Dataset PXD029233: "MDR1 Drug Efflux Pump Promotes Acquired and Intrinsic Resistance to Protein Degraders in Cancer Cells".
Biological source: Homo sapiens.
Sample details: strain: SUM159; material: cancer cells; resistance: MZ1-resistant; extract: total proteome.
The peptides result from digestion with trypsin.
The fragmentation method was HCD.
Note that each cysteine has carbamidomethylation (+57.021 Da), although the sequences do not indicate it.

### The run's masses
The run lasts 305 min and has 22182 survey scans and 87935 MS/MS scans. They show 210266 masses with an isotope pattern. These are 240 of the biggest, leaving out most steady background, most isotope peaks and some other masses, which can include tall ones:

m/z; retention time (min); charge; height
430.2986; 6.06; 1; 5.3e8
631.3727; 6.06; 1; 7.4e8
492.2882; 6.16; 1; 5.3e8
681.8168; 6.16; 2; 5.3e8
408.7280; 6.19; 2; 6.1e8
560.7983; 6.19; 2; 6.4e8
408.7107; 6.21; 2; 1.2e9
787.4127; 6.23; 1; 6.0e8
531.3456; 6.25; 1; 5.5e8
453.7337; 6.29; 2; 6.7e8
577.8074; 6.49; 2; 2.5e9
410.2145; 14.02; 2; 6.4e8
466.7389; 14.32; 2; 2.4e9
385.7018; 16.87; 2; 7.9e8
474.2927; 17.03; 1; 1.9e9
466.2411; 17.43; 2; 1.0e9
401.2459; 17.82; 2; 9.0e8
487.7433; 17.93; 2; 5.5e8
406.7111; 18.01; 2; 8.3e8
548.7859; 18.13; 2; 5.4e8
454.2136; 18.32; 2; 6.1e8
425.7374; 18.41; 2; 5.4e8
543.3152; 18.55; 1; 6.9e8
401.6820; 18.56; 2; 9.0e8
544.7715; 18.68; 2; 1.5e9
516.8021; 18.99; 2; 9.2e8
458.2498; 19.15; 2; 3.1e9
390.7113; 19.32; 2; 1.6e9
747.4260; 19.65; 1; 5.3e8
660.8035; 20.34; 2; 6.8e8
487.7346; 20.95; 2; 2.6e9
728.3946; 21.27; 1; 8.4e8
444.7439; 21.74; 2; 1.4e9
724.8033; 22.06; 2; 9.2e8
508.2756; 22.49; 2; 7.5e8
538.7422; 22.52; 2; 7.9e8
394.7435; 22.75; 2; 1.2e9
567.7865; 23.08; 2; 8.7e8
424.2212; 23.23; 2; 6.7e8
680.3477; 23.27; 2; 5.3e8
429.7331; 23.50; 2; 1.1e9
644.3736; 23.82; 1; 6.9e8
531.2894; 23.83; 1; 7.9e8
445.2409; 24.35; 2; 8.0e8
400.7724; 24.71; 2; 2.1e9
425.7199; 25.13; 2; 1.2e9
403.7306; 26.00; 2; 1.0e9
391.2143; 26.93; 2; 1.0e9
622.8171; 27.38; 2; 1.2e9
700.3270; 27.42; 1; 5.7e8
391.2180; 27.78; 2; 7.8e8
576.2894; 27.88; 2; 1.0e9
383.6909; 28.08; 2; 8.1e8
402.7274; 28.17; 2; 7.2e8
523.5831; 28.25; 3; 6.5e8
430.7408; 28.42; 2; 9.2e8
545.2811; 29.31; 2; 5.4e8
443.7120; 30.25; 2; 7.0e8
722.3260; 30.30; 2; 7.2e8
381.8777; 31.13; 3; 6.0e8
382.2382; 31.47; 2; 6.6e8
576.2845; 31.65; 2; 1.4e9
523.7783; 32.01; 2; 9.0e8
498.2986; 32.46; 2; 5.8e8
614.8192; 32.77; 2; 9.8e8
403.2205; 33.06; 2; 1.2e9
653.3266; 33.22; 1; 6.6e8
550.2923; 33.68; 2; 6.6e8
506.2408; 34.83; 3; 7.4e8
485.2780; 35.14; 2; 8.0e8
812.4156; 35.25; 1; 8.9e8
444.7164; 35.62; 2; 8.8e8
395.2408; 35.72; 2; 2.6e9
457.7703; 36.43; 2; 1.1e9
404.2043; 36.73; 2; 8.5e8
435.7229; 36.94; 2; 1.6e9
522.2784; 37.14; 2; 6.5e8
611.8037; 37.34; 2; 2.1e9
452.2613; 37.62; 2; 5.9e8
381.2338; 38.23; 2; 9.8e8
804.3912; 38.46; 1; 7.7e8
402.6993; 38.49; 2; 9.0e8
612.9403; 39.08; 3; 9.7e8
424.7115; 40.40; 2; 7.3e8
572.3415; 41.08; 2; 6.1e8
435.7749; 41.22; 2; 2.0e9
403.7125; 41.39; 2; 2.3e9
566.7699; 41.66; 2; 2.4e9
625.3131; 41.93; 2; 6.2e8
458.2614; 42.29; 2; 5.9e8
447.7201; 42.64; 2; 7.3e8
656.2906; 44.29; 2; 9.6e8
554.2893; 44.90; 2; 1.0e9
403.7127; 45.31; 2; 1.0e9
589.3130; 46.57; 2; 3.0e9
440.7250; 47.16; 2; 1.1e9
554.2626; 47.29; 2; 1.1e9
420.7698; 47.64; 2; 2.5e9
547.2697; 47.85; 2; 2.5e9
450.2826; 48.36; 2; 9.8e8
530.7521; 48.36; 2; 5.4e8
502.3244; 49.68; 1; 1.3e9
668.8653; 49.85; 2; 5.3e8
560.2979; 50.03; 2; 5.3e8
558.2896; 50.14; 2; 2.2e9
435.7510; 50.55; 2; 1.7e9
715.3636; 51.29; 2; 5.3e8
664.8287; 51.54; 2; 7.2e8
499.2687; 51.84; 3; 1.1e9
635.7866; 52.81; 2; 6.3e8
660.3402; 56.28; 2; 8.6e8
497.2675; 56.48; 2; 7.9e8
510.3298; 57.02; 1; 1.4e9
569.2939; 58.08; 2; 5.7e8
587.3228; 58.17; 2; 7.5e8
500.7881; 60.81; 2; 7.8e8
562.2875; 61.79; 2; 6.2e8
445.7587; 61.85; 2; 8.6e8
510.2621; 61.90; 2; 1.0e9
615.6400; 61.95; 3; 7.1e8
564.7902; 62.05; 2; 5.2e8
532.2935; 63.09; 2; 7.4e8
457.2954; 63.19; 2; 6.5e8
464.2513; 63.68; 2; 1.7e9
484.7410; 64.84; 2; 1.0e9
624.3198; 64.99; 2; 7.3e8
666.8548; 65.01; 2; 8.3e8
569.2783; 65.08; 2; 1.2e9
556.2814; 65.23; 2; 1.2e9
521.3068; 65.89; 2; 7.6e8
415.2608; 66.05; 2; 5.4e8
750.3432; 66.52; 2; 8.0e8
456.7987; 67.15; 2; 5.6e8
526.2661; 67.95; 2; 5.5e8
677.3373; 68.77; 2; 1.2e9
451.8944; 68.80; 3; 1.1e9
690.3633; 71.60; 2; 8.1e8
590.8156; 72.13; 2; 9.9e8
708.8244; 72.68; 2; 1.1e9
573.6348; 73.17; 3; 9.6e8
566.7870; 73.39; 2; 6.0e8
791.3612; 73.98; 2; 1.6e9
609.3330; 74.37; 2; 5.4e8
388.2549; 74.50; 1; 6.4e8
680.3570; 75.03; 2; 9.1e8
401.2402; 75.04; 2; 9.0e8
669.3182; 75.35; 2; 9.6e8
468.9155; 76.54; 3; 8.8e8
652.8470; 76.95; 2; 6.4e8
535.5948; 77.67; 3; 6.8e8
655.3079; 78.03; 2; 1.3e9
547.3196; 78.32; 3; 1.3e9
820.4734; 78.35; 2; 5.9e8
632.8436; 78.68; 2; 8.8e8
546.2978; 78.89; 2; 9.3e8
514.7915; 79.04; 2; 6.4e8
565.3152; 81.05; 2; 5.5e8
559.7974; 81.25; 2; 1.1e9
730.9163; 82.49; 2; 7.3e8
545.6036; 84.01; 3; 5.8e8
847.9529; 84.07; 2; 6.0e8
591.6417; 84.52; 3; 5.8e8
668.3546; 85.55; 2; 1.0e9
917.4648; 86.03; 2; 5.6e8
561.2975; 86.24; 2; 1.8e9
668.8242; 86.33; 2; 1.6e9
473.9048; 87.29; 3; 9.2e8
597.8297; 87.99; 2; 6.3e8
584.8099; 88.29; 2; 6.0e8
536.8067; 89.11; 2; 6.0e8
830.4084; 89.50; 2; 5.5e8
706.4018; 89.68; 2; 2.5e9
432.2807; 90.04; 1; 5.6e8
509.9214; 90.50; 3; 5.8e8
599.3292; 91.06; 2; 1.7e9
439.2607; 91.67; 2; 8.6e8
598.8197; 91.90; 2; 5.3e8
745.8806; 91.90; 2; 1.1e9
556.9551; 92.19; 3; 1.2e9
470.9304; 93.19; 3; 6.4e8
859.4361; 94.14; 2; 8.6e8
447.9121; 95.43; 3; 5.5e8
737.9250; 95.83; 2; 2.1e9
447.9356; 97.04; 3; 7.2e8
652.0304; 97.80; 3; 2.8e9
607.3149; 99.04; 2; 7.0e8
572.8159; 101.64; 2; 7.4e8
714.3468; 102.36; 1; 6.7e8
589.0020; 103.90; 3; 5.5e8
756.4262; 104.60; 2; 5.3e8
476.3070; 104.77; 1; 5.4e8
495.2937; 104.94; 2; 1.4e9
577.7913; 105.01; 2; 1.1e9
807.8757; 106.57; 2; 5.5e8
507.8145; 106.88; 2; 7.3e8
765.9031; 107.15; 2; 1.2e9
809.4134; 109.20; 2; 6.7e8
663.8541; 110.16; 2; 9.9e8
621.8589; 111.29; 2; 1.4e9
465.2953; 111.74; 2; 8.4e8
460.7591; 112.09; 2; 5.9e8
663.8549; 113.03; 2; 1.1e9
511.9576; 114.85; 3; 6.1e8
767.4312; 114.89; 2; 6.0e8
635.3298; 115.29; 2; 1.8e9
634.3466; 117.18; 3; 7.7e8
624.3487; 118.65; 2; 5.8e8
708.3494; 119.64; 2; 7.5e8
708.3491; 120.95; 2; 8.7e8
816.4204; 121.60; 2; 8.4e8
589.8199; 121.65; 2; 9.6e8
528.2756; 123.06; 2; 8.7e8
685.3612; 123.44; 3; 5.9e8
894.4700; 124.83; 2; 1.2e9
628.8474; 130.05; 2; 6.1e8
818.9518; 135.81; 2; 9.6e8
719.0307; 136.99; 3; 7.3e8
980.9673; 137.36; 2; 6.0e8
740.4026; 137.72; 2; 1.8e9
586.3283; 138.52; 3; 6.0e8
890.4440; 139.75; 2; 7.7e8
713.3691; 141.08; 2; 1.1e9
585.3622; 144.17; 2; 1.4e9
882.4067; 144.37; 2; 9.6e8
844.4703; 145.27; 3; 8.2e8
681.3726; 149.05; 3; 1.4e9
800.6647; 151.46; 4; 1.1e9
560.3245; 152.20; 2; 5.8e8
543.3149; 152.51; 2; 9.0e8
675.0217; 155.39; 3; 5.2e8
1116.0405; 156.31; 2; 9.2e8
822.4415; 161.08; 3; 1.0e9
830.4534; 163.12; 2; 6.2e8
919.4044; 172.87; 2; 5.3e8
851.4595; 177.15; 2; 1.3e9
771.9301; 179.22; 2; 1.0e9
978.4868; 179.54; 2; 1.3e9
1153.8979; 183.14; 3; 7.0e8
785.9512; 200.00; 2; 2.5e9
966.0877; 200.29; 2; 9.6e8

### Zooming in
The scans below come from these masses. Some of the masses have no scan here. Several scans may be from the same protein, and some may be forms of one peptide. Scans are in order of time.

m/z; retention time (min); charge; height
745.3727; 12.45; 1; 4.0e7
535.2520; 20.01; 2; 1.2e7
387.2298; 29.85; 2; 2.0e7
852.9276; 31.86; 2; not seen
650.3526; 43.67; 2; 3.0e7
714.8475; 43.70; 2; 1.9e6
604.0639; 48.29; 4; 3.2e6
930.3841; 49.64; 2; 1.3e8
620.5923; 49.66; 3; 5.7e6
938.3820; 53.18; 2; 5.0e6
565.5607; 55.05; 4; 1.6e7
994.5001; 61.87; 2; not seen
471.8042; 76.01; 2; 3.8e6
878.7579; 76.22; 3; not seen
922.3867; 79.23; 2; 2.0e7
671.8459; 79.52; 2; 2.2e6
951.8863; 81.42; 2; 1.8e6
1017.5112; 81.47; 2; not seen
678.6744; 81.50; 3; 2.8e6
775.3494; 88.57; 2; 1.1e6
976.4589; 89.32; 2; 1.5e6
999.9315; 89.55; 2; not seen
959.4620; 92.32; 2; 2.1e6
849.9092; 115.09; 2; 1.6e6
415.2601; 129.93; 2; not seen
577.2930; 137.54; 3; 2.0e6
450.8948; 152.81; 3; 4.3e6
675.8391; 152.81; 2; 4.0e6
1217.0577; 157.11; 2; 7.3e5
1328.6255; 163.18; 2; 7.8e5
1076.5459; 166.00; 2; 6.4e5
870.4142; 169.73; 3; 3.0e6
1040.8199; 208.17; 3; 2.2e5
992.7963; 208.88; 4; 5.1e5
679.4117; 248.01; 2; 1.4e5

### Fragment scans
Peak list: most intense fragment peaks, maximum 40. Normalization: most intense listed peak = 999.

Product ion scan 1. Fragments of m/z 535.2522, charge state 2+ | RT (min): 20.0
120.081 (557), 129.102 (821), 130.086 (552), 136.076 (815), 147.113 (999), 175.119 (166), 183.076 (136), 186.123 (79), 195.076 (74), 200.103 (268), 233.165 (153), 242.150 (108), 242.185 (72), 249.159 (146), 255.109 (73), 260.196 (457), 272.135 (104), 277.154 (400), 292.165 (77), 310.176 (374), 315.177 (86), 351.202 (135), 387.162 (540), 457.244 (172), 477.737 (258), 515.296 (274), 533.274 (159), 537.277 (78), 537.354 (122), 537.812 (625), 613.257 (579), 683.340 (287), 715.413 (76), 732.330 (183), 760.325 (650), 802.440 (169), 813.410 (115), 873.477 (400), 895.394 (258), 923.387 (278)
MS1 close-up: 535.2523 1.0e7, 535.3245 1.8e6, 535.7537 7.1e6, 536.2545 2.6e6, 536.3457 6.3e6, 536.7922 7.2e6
Matched peaks: 120.081 [immonium F]; 129.102 [y1-18]; 130.086 [y1-17]; 136.076 [immonium Y]; 147.113 [y1]; 255.109 [b2-17]; 272.135 [b2]; 292.165 [y2-18]; 310.176 [y2]; 387.162 [b3]; 457.244 [y3]; 477.737 [y7(2+)]; 613.257 [b5]; 683.340 [y5]; 732.330 [a6]; 760.325 [b6]; 895.394 [a7]; 923.387 [b7]
Leading candidate: DRDPEFYK
Assignment confidence: 99%

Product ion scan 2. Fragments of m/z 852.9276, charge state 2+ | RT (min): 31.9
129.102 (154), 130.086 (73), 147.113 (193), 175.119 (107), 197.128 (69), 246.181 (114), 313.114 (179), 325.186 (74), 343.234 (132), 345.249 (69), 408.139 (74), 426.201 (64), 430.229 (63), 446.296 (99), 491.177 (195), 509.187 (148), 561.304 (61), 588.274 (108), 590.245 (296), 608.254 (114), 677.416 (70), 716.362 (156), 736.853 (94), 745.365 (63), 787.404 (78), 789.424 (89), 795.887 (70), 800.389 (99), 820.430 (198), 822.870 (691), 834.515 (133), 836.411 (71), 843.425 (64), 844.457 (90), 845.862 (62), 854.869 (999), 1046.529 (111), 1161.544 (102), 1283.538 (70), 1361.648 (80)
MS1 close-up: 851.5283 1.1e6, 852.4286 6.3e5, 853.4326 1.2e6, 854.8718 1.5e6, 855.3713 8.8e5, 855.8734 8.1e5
Matched peaks: 129.102 [y1-18]; 130.086 [y1-17]; 147.113 [y1]; 197.128 [b2-18]; 246.181 [y2]; 325.186 [b3-18]; 343.234 [y3]; 430.229 [b4]; 716.362 [y6]; 736.853 [y13-17(2+)]; 745.365 [b7]; 795.887 [y14(2+)]; 820.430 [parent-64(2+)]; 843.425 [parent-18(2+)]; 844.457 [y7]; 1161.544 [y10]
Leading candidate: LTQSLDSDKPM[Oxidation]EPVK picked at isotope +1
Assignment confidence: 99%

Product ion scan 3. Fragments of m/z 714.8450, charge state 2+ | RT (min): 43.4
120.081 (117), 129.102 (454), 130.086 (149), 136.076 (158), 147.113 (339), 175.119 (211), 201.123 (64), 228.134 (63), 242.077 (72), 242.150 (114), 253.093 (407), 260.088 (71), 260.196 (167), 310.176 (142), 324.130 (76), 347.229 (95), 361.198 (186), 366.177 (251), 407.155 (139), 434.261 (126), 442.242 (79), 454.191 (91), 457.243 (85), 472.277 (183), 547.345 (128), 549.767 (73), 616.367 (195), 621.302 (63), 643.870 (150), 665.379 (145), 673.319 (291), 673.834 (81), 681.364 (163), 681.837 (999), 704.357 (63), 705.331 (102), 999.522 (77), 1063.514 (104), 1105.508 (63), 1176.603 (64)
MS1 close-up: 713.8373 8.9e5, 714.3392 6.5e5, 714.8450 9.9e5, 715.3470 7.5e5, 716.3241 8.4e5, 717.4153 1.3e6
Matched peaks: 175.119 [y1]; 253.093 [b2]; 366.177 [b3]; 621.302 [y5]; 999.522 [y9-64]; 1063.514 [y9]; 1176.603 [y10]
Leading candidate: DHLSQQVGM[Oxidation]LER
Assignment confidence: 90%

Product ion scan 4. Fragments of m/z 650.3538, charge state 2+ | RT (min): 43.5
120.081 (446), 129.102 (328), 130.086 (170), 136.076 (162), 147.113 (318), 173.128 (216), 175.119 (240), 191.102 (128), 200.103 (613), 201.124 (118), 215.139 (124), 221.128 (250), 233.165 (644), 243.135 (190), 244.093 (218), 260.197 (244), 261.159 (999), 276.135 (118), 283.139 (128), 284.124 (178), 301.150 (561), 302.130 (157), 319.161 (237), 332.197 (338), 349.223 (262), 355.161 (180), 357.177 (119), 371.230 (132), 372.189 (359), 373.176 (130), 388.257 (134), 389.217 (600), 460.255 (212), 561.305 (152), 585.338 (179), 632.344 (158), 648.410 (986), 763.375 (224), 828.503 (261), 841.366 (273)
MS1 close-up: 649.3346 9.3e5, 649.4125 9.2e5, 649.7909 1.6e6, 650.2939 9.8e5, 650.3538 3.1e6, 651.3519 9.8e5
Matched peaks: 129.102 [y1-18]; 130.086 [y1-17]; 147.113 [y1]; 828.503 [y7]
Leading candidate: EDNIGNQLLRK
Assignment confidence: 60%

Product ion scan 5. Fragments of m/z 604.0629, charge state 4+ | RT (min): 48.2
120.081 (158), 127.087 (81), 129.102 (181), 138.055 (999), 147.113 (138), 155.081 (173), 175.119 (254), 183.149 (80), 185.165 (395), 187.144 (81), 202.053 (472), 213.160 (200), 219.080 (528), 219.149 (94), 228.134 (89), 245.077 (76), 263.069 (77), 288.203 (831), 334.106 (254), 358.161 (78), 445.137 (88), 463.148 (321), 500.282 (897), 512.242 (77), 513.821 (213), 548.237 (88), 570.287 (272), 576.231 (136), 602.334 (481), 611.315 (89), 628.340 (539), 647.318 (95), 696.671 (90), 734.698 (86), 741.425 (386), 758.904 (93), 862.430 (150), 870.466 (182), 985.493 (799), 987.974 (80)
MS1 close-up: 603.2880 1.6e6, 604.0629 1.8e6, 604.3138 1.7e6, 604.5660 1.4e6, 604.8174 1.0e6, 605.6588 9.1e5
Matched peaks: 129.102 [y1-18]; 147.113 [y1]; 185.165 [a2]; 213.160 [b2]; 696.671 [y21(3+)]; 862.430 [y9]
Leading candidate: LVINSGN[Deamidated]GAVEDRKPSGLNGEASK
Assignment confidence: 30%
Not ruled out: LVIN[Deamidated]SGNGAVEDRKPSGLNGEASK, 5%
Positional isomers that this scan does not fully resolve.

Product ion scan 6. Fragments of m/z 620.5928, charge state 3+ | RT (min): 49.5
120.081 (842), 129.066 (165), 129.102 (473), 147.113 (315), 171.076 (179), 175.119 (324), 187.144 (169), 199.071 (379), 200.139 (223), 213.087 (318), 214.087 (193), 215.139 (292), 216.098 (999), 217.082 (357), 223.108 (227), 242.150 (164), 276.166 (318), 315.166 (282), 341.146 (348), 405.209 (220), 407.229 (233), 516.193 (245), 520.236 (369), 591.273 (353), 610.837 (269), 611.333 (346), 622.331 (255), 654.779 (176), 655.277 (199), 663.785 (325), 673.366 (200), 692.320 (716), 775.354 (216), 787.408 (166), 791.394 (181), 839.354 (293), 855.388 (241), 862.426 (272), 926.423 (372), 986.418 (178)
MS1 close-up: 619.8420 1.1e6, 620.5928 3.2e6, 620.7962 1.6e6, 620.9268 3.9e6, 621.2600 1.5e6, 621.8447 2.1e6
Matched peaks: 120.081 [immonium F]; 175.119 [y1]; 199.071 [b2-18]; 213.087 [int(PD)]; 217.082 [b2]; 276.166 [y2]; 341.146 [int(PDQ)]; 405.209 [y3]; 516.193 [b5-18]; 520.236 [y4]; 591.273 [y5]; 654.779 [y11-18(2+)]; 655.277 [y11-17(2+)]; 663.785 [y11(2+)]; 692.320 [y6]; 775.354 [y7-64]; 839.354 [y7]; 986.418 [y8]
Leading candidate: ESSETPDQFM[Oxidation]TADETR
Assignment confidence: 99%

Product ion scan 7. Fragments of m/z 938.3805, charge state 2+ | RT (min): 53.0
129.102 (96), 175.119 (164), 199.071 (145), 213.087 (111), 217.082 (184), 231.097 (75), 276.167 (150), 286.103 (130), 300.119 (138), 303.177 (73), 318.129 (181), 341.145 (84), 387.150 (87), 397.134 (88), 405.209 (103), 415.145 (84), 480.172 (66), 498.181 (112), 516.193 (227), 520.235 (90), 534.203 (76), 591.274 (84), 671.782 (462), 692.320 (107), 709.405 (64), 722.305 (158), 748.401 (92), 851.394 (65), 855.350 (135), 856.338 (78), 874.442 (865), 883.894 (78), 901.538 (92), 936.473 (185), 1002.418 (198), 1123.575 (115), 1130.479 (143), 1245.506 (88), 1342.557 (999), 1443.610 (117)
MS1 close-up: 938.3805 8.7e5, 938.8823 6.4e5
Relative to scan 6, this peptide measures about 15.99 Da heavier. The peaks in common include scan 6's b2, y1, y2, y3, y4, y5 and y6. Shifted by that mass, divided by the ion's charge: that scan's y7 to 855.350, y8 to 1002.418, y11(2+) to 671.782.
Matched peaks: 175.119 [y1]; 199.071 [b2-18]; 213.087 [int(PD)]; 217.082 [b2]; 231.097 [int(ET)]; 276.167 [y2]; 286.103 [b3-18]; 300.119 [int(SET-18)]; 318.129 [int(SET)]; 341.145 [int(PDQ)]; 405.209 [y3]; 415.145 [b4-18]; 516.193 [b5-18]; 520.235 [y4]; 534.203 [b5]; 591.274 [y5]; 671.782 [y11(2+)]; 692.320 [y6]; 722.305 [y12(2+)]; 855.350 [y7]; 856.338 [b8-18]; 1002.418 [y8]; 1130.479 [y9]; 1245.506 [y10]; 1342.557 [y11]; 1443.610 [y12]
Leading candidate: ESSETPDQFM[Dioxidation]TADETR
Assignment confidence: 90%

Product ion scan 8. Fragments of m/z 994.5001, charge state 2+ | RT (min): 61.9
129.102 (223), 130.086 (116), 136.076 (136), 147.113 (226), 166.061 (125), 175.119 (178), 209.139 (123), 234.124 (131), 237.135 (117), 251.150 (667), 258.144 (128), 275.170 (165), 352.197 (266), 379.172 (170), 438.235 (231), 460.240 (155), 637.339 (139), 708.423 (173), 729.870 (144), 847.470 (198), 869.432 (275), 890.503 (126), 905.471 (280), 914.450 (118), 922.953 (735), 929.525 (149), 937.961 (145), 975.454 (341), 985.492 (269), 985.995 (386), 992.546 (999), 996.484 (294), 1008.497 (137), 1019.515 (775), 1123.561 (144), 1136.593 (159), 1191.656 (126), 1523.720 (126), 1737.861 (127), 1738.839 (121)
Matched peaks: 129.102 [y1-18]; 130.086 [y1-17]; 136.076 [immonium Y]; 147.113 [y1]; 251.150 [b2]; 258.144 [y2-17]; 275.170 [y2]; 352.197 [b3]; 438.235 [y3]; 869.432 [y14(2+)]; 937.961 [y15(2+)]; 985.492 [parent-18(2+)]; 985.995 [parent-17(2+)]; 1008.497 [y8]; 1136.593 [y9]; 1523.720 [y12]; 1737.861 [y14]
Leading candidate: LHTLEEEKEELAQYQK
Assignment confidence: 99%

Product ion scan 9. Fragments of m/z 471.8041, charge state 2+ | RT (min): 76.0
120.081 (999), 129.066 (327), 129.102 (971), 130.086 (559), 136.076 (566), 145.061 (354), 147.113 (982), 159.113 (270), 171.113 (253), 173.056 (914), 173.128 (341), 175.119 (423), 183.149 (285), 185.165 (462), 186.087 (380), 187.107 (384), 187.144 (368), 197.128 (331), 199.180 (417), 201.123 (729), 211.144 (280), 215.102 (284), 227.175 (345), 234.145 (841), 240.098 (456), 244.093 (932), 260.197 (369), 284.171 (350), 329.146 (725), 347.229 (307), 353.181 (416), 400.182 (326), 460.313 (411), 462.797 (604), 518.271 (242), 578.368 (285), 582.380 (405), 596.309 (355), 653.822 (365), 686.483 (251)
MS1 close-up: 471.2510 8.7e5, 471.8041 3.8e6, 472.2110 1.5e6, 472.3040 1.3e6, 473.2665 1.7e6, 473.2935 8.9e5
Matched peaks: 129.102 [y1-18]; 130.086 [y1-17]; 147.113 [y1]; 234.145 [y2]; 240.098 [b2-17]; 347.229 [y3]; 353.181 [b3-17]; 460.313 [y4]; 462.797 [parent-18(2+)]; 578.368 [b5-18]; 686.483 [y6]
Leading candidate: QQLLLISK
Assignment confidence: 98%

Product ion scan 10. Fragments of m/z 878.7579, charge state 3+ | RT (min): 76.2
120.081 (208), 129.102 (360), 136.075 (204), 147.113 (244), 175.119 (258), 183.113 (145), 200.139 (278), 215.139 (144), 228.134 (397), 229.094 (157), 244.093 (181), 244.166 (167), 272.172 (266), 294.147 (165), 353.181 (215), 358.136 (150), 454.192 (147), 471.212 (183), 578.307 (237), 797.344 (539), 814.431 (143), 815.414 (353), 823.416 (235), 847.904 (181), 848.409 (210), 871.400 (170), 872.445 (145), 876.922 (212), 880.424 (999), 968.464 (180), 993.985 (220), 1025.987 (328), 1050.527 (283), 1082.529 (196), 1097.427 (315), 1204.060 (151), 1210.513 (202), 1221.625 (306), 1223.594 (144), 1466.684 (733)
Matched peaks: 129.102 [y1-18]; 147.113 [y1]; 200.139 [a2]; 228.134 [b2]; 358.136 [int(NNE)]; 454.192 [b4-17]; 471.212 [b4]; 847.904 [y13(2+)]; 848.409 [y13(2+) 13C]; 968.464 [y15(2+)]; 993.985 [y16-64(2+)]; 1025.987 [y16(2+)]; 1050.527 [y17-64(2+)]; 1082.529 [y17(2+)]; 1204.060 [y19(2+)]
Leading candidate: INNEIDQLM[Oxidation]NQM[Oxidation]QQIETQQRK
Assignment confidence: 90%

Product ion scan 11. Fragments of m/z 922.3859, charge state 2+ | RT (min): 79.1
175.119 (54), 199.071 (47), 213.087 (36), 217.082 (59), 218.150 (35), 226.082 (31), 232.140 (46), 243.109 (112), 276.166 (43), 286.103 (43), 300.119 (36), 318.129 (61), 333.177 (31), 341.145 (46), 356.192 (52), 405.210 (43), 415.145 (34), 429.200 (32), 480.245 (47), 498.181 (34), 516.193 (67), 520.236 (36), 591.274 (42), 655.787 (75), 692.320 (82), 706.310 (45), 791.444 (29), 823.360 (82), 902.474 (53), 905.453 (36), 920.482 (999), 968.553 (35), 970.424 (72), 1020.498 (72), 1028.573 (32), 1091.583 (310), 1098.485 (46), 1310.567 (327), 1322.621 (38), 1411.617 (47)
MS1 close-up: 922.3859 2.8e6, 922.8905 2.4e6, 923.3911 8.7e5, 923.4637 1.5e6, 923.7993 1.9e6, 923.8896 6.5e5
Against scan 6, the neutral mass is about 16.00 Da lighter. Recurring here: that scan's b2, y1, y2, y3, y4, y5 and y6. Shifted by that mass, divided by the ion's charge: that scan's y7 to 823.360, y8 to 970.424, y11(2+) to 655.787.
Matched peaks: 175.119 [y1]; 199.071 [b2-18]; 217.082 [b2]; 276.166 [y2]; 286.103 [b3-18]; 300.119 [int(SET-18)]; 318.129 [int(SET)]; 341.145 [int(PDQ)]; 405.210 [y3]; 415.145 [b4-18]; 516.193 [b5-18]; 520.236 [y4]; 591.274 [y5]; 655.787 [y11(2+)]; 692.320 [y6]; 706.310 [y12(2+)]; 823.360 [y7]; 970.424 [y8]; 1098.485 [y9]; 1310.567 [y11]; 1411.617 [y12]
Leading candidate: ESSETPDQFMTADETR
Assignment confidence: 99%

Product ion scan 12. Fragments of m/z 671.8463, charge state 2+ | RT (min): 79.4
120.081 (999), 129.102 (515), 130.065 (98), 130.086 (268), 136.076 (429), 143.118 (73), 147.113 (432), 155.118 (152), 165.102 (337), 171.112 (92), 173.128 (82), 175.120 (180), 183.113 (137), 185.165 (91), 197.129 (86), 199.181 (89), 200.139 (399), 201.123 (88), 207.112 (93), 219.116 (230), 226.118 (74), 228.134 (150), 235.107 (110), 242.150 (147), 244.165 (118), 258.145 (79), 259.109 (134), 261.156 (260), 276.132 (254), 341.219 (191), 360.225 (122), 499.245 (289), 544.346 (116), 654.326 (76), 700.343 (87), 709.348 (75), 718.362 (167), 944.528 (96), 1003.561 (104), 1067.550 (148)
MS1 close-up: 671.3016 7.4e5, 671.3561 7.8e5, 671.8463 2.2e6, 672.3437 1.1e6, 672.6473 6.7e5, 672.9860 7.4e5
Matched peaks: 120.081 [immonium F]; 129.102 [y1-18]; 130.086 [y1-17]; 136.076 [immonium Y]; 143.118 [int(VA-28)]; 147.113 [y1]; 171.112 [int(VA)]; 259.109 [b2-17]; 261.156 [y2]; 276.132 [b2]; 360.225 [y3]; 544.346 [y5]; 1003.561 [y9-64]; 1067.550 [y9]
Leading candidate: FQNYM[Oxidation]VALVNK
Assignment confidence: 99%

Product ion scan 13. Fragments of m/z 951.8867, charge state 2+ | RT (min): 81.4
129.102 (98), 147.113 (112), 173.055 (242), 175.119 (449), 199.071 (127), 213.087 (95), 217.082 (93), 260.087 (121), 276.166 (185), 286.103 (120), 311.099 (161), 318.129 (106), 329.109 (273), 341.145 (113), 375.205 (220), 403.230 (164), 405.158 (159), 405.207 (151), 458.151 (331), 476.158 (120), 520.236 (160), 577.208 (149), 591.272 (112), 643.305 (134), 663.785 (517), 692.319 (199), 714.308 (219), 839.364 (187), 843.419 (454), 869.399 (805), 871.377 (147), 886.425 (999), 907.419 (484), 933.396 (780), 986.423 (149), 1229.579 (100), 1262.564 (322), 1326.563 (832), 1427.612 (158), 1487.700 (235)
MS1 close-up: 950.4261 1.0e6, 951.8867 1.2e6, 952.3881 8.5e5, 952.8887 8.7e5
Compared with scan 6, this peptide measures about 43.00 Da heavier. The peaks in common include that scan's y1, y2, y3, y4, y5, y6, y8 and y11(2+). Shifted by that mass: scan 6's b2 to 260.087.
Matched peaks: 173.055 [b1]; 175.119 [y1]; 199.071 [int(SE-18)]; 213.087 [int(PD)]; 217.082 [int(SE)]; 260.087 [b2]; 276.166 [y2]; 318.129 [int(SET)]; 329.109 [b3-18]; 341.145 [int(PDQ)]; 405.207 [y3]; 458.151 [b4-18]; 476.158 [b4]; 520.236 [y4]; 577.208 [b5]; 591.272 [y5]; 663.785 [y11(2+)]; 692.319 [y6]; 714.308 [y12(2+)]; 986.423 [y8]; 1262.564 [y11-64]; 1326.563 [y11]; 1427.612 [y12]
Leading candidate: [Carbamyl]-ESSETPDQFM[Oxidation]TADETR
Assignment confidence: 75%

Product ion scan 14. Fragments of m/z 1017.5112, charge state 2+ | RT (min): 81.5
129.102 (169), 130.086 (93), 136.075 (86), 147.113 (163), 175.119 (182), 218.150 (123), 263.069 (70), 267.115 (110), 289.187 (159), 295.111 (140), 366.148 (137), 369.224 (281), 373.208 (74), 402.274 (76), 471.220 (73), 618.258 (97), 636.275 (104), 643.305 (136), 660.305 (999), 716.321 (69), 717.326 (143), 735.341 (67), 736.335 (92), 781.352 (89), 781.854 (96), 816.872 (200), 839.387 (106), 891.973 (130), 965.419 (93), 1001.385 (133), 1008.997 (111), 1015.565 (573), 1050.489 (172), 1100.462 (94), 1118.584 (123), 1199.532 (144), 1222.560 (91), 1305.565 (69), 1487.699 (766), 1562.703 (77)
Matched peaks: 129.102 [y1-18]; 130.086 [y1-17]; 136.075 [immonium Y]; 147.113 [y1]; 218.150 [y2]; 289.187 [y3]; 402.274 [y4]; 717.326 [b11(2+)]; 781.352 [b12(2+)]; 781.854 [b12(2+) 13C]; 816.872 [b13(2+)]; 1008.997 [parent-17(2+)]
Leading candidate: NYLWREENAEQQALAAK
Assignment confidence: 90%

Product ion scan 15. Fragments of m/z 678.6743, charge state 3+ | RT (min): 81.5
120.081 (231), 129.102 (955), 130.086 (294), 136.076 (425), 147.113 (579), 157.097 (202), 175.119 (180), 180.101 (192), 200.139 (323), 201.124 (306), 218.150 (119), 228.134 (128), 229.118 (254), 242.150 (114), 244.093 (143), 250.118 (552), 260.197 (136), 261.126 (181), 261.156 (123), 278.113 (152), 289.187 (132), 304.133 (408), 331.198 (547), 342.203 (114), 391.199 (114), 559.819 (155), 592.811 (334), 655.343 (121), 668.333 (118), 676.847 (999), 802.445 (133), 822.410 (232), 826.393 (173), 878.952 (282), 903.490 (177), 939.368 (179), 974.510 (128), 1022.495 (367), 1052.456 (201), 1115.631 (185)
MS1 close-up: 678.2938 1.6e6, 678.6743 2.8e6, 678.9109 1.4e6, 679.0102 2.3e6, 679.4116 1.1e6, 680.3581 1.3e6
The same neutral mass as scan 14, at another charge and at about the same time. Shared peaks include that scan's y1, y2 and y3.
Matched peaks: 129.102 [y1-18]; 130.086 [y1-17]; 136.076 [immonium Y]; 147.113 [y1]; 200.139 [y2-18]; 201.124 [y2-17]; 218.150 [y2]; 250.118 [a2]; 278.113 [b2]; 289.187 [y3]; 391.199 [b3]; 822.410 [y14(2+)]; 878.952 [y15(2+)]
Leading candidate: NYLWREENAEQQALAAK
Assignment confidence: 90%

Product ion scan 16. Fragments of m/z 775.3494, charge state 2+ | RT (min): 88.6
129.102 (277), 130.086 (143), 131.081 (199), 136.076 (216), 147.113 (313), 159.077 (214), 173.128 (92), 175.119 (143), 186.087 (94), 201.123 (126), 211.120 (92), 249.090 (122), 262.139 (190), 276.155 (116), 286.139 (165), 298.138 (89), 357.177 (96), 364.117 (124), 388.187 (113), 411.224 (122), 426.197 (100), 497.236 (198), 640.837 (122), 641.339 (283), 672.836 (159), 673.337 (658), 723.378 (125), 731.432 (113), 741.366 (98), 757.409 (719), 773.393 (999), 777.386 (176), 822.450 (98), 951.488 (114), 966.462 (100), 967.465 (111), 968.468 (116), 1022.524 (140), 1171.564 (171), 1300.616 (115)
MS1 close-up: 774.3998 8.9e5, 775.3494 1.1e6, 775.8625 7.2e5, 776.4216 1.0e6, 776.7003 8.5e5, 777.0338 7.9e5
Matched peaks: 136.076 [immonium Y]; 175.119 [y1]; 249.090 [b2]; 364.117 [b3]; 723.378 [y6]; 822.450 [y7]; 951.488 [y8]; 1022.524 [y9]; 1300.616 [y11]
Leading candidate: TM[Oxidation]DYAEVSNTFVR picked at isotope +1
Assignment confidence: 99%

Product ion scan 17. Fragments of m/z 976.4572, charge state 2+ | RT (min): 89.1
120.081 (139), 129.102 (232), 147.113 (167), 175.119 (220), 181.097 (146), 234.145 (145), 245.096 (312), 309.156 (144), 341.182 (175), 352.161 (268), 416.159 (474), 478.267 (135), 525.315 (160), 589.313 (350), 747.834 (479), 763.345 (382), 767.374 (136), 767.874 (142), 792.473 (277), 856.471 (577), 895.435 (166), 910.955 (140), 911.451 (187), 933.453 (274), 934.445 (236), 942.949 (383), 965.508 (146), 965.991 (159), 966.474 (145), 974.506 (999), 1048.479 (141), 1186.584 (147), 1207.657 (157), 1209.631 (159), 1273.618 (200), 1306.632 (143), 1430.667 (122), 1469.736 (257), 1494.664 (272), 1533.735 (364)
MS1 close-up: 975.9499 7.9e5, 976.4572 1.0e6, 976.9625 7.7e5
Matched peaks: 129.102 [y1-18]; 147.113 [y1]; 234.145 [y2]; 747.834 [y14(2+)]; 763.345 [y7]; 933.453 [y9]; 1048.479 [y10]; 1430.667 [y14-64]; 1494.664 [y14]
Leading candidate: VSLSAPM[Oxidation]TTN[Deamidated]GLPESTDSK
Assignment confidence: 85%

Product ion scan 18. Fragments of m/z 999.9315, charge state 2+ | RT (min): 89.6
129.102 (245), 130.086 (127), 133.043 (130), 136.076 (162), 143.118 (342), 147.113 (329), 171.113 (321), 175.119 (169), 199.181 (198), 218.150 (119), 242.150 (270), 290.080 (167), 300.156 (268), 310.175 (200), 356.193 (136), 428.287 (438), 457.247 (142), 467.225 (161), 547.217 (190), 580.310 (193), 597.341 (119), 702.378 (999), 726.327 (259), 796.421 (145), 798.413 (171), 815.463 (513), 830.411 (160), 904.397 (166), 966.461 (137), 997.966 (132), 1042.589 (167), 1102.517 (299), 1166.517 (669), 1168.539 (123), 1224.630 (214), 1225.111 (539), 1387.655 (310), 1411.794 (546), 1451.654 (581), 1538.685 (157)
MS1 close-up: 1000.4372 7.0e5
Matched peaks: 129.102 [y1-18]; 130.086 [y1-17]; 133.043 [immonium C(cam)]; 136.076 [immonium Y]; 143.118 [a2]; 147.113 [y1]; 171.113 [b2]; 300.156 [b3]; 310.175 [y2]; 457.247 [y3]; 547.217 [b5]; 726.327 [y12(2+)]; 1102.517 [y9-64]; 1166.517 [y9]; 1387.655 [y12-64]; 1451.654 [y12]; 1538.685 [y13]
Leading candidate: GLECSPSTPTM[Oxidation]NSYFYK picked at isotope +1
Assignment confidence: 99%

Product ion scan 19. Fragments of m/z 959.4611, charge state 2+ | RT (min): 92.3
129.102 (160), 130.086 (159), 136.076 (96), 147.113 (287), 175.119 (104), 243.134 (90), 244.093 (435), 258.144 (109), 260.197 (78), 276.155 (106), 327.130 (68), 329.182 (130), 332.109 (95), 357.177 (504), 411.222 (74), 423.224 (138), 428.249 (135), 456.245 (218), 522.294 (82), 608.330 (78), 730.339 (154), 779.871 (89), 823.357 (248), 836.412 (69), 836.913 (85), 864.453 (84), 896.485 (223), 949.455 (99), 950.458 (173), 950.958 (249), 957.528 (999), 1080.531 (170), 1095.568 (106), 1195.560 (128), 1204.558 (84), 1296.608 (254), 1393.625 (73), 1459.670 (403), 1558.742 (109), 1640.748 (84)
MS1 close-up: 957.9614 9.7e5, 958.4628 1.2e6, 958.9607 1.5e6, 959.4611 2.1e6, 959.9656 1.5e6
Matched peaks: 129.102 [y1-18]; 130.086 [y1-17]; 136.076 [immonium Y]; 147.113 [y1]; 260.197 [y2]; 608.330 [y6]; 823.357 [b7]; 950.458 [parent-18(2+)]; 950.958 [parent-17(2+)]; 1095.568 [y10]
Leading candidate: RTESAYDWTSLSSSSIK
Assignment confidence: 90%
Looks chimeric with: GGELVYTDSEARDVFEK/2 at m/z 957.96, with 244.093 [b3]; 276.155 [y2]; 357.177 [b4]; 423.224 [y3]; 456.245 [b5]; 522.294 [y4]; 864.453 [y7]; 1080.531 [y9]; 1195.560 [y10]; 1296.608 [y11]; 1393.625 [b13]; 1459.670 [y12]; 1558.742 [y13]

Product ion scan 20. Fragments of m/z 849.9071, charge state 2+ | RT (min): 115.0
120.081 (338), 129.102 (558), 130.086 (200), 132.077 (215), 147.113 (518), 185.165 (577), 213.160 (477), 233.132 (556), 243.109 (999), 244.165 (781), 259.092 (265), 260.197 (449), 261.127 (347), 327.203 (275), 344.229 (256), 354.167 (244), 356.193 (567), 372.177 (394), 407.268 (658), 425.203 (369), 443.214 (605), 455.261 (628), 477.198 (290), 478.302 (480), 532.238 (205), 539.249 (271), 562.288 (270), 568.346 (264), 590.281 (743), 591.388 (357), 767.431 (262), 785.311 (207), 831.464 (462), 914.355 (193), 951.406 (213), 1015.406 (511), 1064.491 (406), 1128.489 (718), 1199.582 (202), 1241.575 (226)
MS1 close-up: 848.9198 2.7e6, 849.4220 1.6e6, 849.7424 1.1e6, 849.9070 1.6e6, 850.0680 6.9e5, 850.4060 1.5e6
Matched peaks: 120.081 [immonium F]; 129.102 [y1-18]; 130.086 [y1-17]; 147.113 [y1]; 233.132 [a2]; 244.165 [y2]; 261.127 [b2]; 477.198 [b4]
Leading candidate: M[Oxidation]LSENFM[Oxidation]SLQEIPK
Assignment confidence: 90%

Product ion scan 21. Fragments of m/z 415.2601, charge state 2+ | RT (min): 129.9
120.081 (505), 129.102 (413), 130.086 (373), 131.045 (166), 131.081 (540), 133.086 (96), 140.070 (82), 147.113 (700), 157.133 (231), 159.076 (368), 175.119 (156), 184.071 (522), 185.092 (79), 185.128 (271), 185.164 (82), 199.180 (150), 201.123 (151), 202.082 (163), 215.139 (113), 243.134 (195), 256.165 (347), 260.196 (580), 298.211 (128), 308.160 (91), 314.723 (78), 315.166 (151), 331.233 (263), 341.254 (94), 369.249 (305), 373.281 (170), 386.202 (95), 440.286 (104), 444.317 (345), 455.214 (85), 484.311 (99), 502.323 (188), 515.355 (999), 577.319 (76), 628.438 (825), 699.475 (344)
Matched peaks: 129.102 [y1-18]; 130.086 [y1-17]; 131.045 [b1]; 147.113 [y1]; 157.133 [int(AL-28)]; 184.071 [b2-18]; 185.128 [int(AL)]; 202.082 [b2]; 256.165 [int(ALA)]; 260.196 [y2]; 298.211 [int(LAL)]; 314.723 [y6(2+)]; 315.166 [b3]; 331.233 [y3]; 369.249 [int(ALAL)]; 386.202 [b4]; 444.317 [y4]; 515.355 [y5]; 628.438 [y6]; 699.475 [y7]
Leading candidate: [Carbamyl]-SALALAIK
Assignment confidence: 90%

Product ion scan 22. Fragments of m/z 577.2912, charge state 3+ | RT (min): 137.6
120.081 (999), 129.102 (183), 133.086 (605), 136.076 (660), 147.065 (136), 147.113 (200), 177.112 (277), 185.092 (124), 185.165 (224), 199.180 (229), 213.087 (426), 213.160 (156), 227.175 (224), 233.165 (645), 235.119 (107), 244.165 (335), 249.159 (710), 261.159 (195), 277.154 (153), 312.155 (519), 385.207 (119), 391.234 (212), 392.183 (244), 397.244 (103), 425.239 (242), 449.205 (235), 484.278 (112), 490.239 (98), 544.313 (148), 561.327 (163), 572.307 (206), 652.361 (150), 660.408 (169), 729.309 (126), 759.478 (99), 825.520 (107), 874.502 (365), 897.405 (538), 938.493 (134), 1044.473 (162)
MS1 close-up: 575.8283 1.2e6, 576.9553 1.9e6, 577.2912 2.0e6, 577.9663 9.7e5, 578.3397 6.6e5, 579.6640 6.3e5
Matched peaks: -
Leading candidate: no peptide assigned
A peptide near this m/z would explain some peaks: LYDVVAVFPK/2 at m/z 575.83, with 147.113 [y1]; 244.165 [y2]; 277.154 [b2]; 391.234 [y3]; 392.183 [b3]; 660.408 [y6]; 759.478 [y7]; 874.502 [y8]

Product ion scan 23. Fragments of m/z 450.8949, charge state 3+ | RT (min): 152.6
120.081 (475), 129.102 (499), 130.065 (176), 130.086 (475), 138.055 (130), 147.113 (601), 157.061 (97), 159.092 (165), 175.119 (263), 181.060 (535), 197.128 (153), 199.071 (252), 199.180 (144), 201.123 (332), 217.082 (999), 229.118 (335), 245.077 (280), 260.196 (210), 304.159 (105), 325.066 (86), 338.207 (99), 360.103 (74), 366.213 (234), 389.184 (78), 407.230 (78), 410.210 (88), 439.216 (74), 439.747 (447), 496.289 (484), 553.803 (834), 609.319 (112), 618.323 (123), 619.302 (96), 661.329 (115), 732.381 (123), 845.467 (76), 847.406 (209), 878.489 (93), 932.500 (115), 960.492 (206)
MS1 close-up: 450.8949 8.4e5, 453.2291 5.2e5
Matched peaks: 120.081 [immonium F]; 129.102 [y1-18]; 130.086 [y1-17]; 147.113 [y1]; 159.092 [immonium W]; 201.123 [int(DL-28)]; 217.082 [a2]; 229.118 [int(DL)]; 245.077 [b2]; 260.196 [y2]; 360.103 [b3]; 366.213 [y5(2+)]; 439.747 [y6(2+)]; 496.289 [y7(2+)]; 553.803 [y8(2+)]; 609.319 [y9-18(2+)]; 618.323 [y9(2+)]; 619.302 [int(FREW)]; 878.489 [y6]
Leading candidate: DEDLFREWLK
Assignment confidence: 99%

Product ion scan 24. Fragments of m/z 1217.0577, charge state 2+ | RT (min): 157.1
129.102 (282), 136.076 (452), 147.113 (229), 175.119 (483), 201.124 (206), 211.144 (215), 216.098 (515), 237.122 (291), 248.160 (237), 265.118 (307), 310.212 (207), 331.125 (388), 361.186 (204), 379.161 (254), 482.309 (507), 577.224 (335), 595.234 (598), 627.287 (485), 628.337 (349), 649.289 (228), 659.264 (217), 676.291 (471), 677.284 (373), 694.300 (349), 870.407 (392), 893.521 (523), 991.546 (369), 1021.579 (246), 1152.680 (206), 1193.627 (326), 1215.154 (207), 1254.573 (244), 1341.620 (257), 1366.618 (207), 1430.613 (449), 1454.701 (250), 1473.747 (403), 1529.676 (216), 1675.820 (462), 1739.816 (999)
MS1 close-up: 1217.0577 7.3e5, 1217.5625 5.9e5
Matched peaks: 129.102 [y1-18]; 136.076 [immonium Y]; 147.113 [y1]; 211.144 [int(PL)]; 216.098 [int(NT)]; 237.122 [a2]; 248.160 [y2]; 265.118 [b2]; 310.212 [int(VPL)]; 331.125 [int(NTD)]; 379.161 [b3]; 577.224 [b5-18]; 595.234 [b5]; 659.264 [y11(2+)]; 676.291 [b6-18]; 677.284 [b6-17]; 694.300 [b6]; 870.407 [y15(2+)]; 1366.618 [y12-64]; 1430.613 [y12]; 1529.676 [y13]; 1675.820 [y15-64]; 1739.816 [y15]
Leading candidate: TYNTDVPLVLM[Oxidation]NSFNTDEDTK
Assignment confidence: 90%

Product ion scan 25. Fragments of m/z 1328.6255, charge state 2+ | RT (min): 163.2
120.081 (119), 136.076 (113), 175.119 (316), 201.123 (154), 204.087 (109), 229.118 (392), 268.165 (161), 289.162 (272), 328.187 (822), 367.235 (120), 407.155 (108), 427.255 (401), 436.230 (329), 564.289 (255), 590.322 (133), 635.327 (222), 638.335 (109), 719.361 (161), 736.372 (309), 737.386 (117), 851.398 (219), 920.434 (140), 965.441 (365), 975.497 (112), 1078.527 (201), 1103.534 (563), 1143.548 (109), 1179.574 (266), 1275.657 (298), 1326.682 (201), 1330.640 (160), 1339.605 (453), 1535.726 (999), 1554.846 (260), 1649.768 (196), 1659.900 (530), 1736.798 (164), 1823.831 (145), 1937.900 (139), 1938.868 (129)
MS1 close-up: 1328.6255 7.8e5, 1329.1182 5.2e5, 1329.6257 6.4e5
Matched peaks: 120.081 [immonium F]; 136.076 [immonium Y]; 175.119 [y1]; 201.123 [a2]; 229.118 [b2]; 289.162 [y2]; 328.187 [b3]; 407.155 [int(YEN)]; 427.255 [b4]; 436.230 [y3]; 564.289 [y4]; 590.322 [b5]; 635.327 [y5]; 719.361 [b6]; 736.372 [y6]; 851.398 [y7]; 920.434 [b8]; 965.441 [y8]; 1078.527 [y9]; 1179.574 [y10]; 1339.605 [y11]; 1535.726 [y13]; 1649.768 [y14]; 1736.798 [y15]; 1823.831 [y16]
Leading candidate: DLVVYENSSNPVCTLNDTAQFNR
Assignment confidence: 99%

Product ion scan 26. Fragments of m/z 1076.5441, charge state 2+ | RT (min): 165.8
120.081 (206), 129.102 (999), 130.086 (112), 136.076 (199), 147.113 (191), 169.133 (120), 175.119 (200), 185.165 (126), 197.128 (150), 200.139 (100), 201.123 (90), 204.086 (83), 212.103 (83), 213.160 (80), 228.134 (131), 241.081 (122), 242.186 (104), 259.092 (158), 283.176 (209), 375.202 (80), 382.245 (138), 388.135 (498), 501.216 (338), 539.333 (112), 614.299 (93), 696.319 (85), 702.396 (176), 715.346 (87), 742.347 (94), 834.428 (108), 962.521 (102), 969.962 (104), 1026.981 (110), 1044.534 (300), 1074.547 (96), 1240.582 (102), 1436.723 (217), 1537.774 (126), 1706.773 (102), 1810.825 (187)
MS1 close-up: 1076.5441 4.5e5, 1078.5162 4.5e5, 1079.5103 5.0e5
Matched peaks: 120.081 [immonium F]; 129.102 [y1-18]; 130.086 [y1-17]; 147.113 [y1]; 185.165 [a2]; 213.160 [b2]; 696.319 [y6]; 969.962 [y17(2+)]; 1810.825 [y16]
Leading candidate: VLKPNFAAAWEEVGDTFEK picked at isotope +1
Assignment confidence: 60%

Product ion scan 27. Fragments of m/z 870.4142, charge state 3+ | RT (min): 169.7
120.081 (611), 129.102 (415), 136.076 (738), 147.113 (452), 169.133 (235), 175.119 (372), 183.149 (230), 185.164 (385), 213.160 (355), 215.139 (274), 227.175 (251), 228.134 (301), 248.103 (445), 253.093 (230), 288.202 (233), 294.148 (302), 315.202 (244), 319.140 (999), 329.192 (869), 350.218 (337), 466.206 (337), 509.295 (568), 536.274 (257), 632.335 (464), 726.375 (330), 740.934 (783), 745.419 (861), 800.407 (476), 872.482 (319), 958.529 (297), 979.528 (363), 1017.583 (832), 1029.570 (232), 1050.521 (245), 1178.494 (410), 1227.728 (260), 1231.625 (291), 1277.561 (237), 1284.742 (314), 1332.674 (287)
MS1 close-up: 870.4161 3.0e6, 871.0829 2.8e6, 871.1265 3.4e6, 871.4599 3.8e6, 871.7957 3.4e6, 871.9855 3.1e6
Matched peaks: 175.119 [y1]; 228.134 [b2]; 288.202 [y2]; 632.335 [y5]; 745.419 [y6]; 958.529 [y8]; 1029.570 [y9]; 1231.625 [y11]; 1332.674 [y12]
Leading candidate: LNEDM[Oxidation]ACSVAGITSDANVLTNELR
Assignment confidence: 90%

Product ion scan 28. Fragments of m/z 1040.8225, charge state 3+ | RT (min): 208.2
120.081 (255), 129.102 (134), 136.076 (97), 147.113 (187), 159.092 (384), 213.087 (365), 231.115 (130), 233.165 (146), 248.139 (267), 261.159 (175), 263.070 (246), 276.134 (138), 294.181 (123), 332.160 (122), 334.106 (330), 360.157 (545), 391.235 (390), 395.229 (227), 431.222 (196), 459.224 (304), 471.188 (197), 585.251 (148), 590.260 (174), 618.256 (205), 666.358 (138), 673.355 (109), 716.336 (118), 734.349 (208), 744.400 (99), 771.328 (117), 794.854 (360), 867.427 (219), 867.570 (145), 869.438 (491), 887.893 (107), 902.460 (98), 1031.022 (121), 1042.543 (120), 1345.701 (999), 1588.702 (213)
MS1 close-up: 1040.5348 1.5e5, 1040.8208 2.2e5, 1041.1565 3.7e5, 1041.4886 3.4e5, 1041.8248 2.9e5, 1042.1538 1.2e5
Matched peaks: 120.081 [immonium F]; 129.102 [y1-18]; 136.076 [immonium Y]; 147.113 [y1]; 159.092 [immonium W]; 233.165 [a2]; 261.159 [b2]; 294.181 [y2]; 395.229 [y3]; 585.251 [int(PTEEQ)]; 771.328 [int(PTEEQW)]; 794.854 [y13(2+)]; 869.438 [y7]; 887.893 [y14(2+)]; 1588.702 [y13]
Leading candidate: IFETLGTPTEEQWPDM[Oxidation]CSLPDYVTFK
Assignment confidence: 90%

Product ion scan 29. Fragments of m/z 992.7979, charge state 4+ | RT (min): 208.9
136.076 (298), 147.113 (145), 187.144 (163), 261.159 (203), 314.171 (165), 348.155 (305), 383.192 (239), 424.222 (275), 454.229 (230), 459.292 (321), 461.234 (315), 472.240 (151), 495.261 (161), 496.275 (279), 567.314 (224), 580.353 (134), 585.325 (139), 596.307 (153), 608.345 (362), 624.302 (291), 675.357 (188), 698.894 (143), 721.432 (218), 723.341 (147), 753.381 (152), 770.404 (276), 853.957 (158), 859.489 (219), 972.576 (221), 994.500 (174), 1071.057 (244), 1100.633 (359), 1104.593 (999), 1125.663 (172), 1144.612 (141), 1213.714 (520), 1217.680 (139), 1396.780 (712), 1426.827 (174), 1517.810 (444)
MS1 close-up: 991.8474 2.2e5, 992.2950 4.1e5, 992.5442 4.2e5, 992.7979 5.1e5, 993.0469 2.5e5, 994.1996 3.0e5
Matched peaks: 147.113 [y1]; 459.292 [y5]; 859.489 [y9]; 972.576 [y10]; 1100.633 [y11]; 1213.714 [y12]; 1426.827 [y14]
Leading candidate: RLQEQNAIDM[Oxidation]EIIVNAKTLDGGLNVIQLETAVGAAIK picked at isotope +3
Assignment confidence: 50%

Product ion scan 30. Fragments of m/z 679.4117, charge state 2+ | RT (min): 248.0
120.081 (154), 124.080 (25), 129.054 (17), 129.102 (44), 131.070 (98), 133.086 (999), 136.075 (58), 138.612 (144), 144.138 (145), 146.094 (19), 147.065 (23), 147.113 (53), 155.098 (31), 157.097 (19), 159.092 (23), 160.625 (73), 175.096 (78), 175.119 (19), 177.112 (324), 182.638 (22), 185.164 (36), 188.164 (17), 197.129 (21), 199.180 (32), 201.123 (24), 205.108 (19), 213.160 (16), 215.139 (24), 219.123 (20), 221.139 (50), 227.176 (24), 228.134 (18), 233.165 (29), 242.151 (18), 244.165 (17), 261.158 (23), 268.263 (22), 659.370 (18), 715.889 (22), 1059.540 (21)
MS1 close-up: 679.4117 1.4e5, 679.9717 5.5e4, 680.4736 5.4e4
Matched peaks: -
Leading candidate: unknown

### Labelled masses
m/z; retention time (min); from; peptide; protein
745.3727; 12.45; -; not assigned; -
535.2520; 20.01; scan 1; DRDPEFYK; NOC2L
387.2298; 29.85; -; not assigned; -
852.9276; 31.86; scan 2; LTQSLDSDKPM[Oxidation]EPVK picked at isotope +1; RAPH1
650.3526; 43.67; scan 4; EDNIGNQLLRK (uncertain); NKRF, if the peptide is right
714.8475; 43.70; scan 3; DHLSQQVGM[Oxidation]LER; FYCO1
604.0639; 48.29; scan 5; LVINSGN[Deamidated]GAVEDRKPSGLNGEASK (only a guess); CD44, if the peptide is right
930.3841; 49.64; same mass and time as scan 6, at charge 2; ESSETPDQFM[Oxidation]TADETR; CD44
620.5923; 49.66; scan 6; ESSETPDQFM[Oxidation]TADETR; CD44
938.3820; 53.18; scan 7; ESSETPDQFM[Dioxidation]TADETR; CD44
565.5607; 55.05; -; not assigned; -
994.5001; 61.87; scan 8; LHTLEEEKEELAQYQK; SMC3
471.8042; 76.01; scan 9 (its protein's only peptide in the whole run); QQLLLISK; COG7 (rests on one peptide)
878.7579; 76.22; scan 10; INNEIDQLM[Oxidation]NQM[Oxidation]QQIETQQRK; SMC3
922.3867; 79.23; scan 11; ESSETPDQFMTADETR; CD44
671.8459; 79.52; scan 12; FQNYM[Oxidation]VALVNK; ATG9A
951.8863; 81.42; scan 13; [Carbamyl]-ESSETPDQFM[Oxidation]TADETR (uncertain); CD44, if the peptide is right
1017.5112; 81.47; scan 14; NYLWREENAEQQALAAK; SMC3
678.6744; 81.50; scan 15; NYLWREENAEQQALAAK; SMC3
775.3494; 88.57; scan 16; TM[Oxidation]DYAEVSNTFVR picked at isotope +1; POLR3C
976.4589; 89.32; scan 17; VSLSAPM[Oxidation]TTN[Deamidated]GLPESTDSK; PPP4R2
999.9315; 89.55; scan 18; GLECSPSTPTM[Oxidation]NSYFYK picked at isotope +1; VAC14
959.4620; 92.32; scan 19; RTESAYDWTSLSSSSIK; RAPH1
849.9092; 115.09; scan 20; M[Oxidation]LSENFM[Oxidation]SLQEIPK; POLR3C
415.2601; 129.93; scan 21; [Carbamyl]-SALALAIK; PSMA4
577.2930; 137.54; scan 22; not assigned; -
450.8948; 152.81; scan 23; DEDLFREWLK; BANF1
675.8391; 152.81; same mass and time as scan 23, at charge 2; DEDLFREWLK; BANF1
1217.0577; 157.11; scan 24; TYNTDVPLVLM[Oxidation]NSFNTDEDTK; UGP2
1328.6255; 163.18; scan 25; DLVVYENSSNPVCTLNDTAQFNR; NKRF
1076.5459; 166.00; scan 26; VLKPNFAAAWEEVGDTFEK picked at isotope +1 (uncertain); COPG2, if the peptide is right
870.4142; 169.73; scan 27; LNEDM[Oxidation]ACSVAGITSDANVLTNELR; PSMA4
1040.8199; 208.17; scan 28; IFETLGTPTEEQWPDM[Oxidation]CSLPDYVTFK; CDK7
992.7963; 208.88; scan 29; RLQEQNAIDM[Oxidation]EIIVNAKTLDGGLNVIQLETAVGAAIK picked at isotope +3 (only a guess); UGP2, if the peptide is right
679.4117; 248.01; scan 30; not assigned; -

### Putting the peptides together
- Scans 2 and 19: 2 peptides of Ras-associated and pleckstrin homology domains-containing protein 1 (RAPH1, Q70E73). These scans cover residues 38-52 and 519-535 of its 1250 residues.
- Scans 8, 10, 14 and 15: 3 peptides of Structural maintenance of chromosomes protein 3 (SMC3, Q9UQE7). These scans cover residues 200-215, 470-486 and 707-727 of its 1217 residues.
- Scans 16 and 20: 2 peptides of DNA-directed RNA polymerase III subunit RPC3 (POLR3C, Q9BUI4). These scans cover residues 138-150 and 398-411 of its 534 residues.
- Scans 21 and 27: 2 peptides of Proteasome subunit alpha type-4 (PSMA4, P25789). These scans cover residues 68-91 and 188-195 of its 261 residues.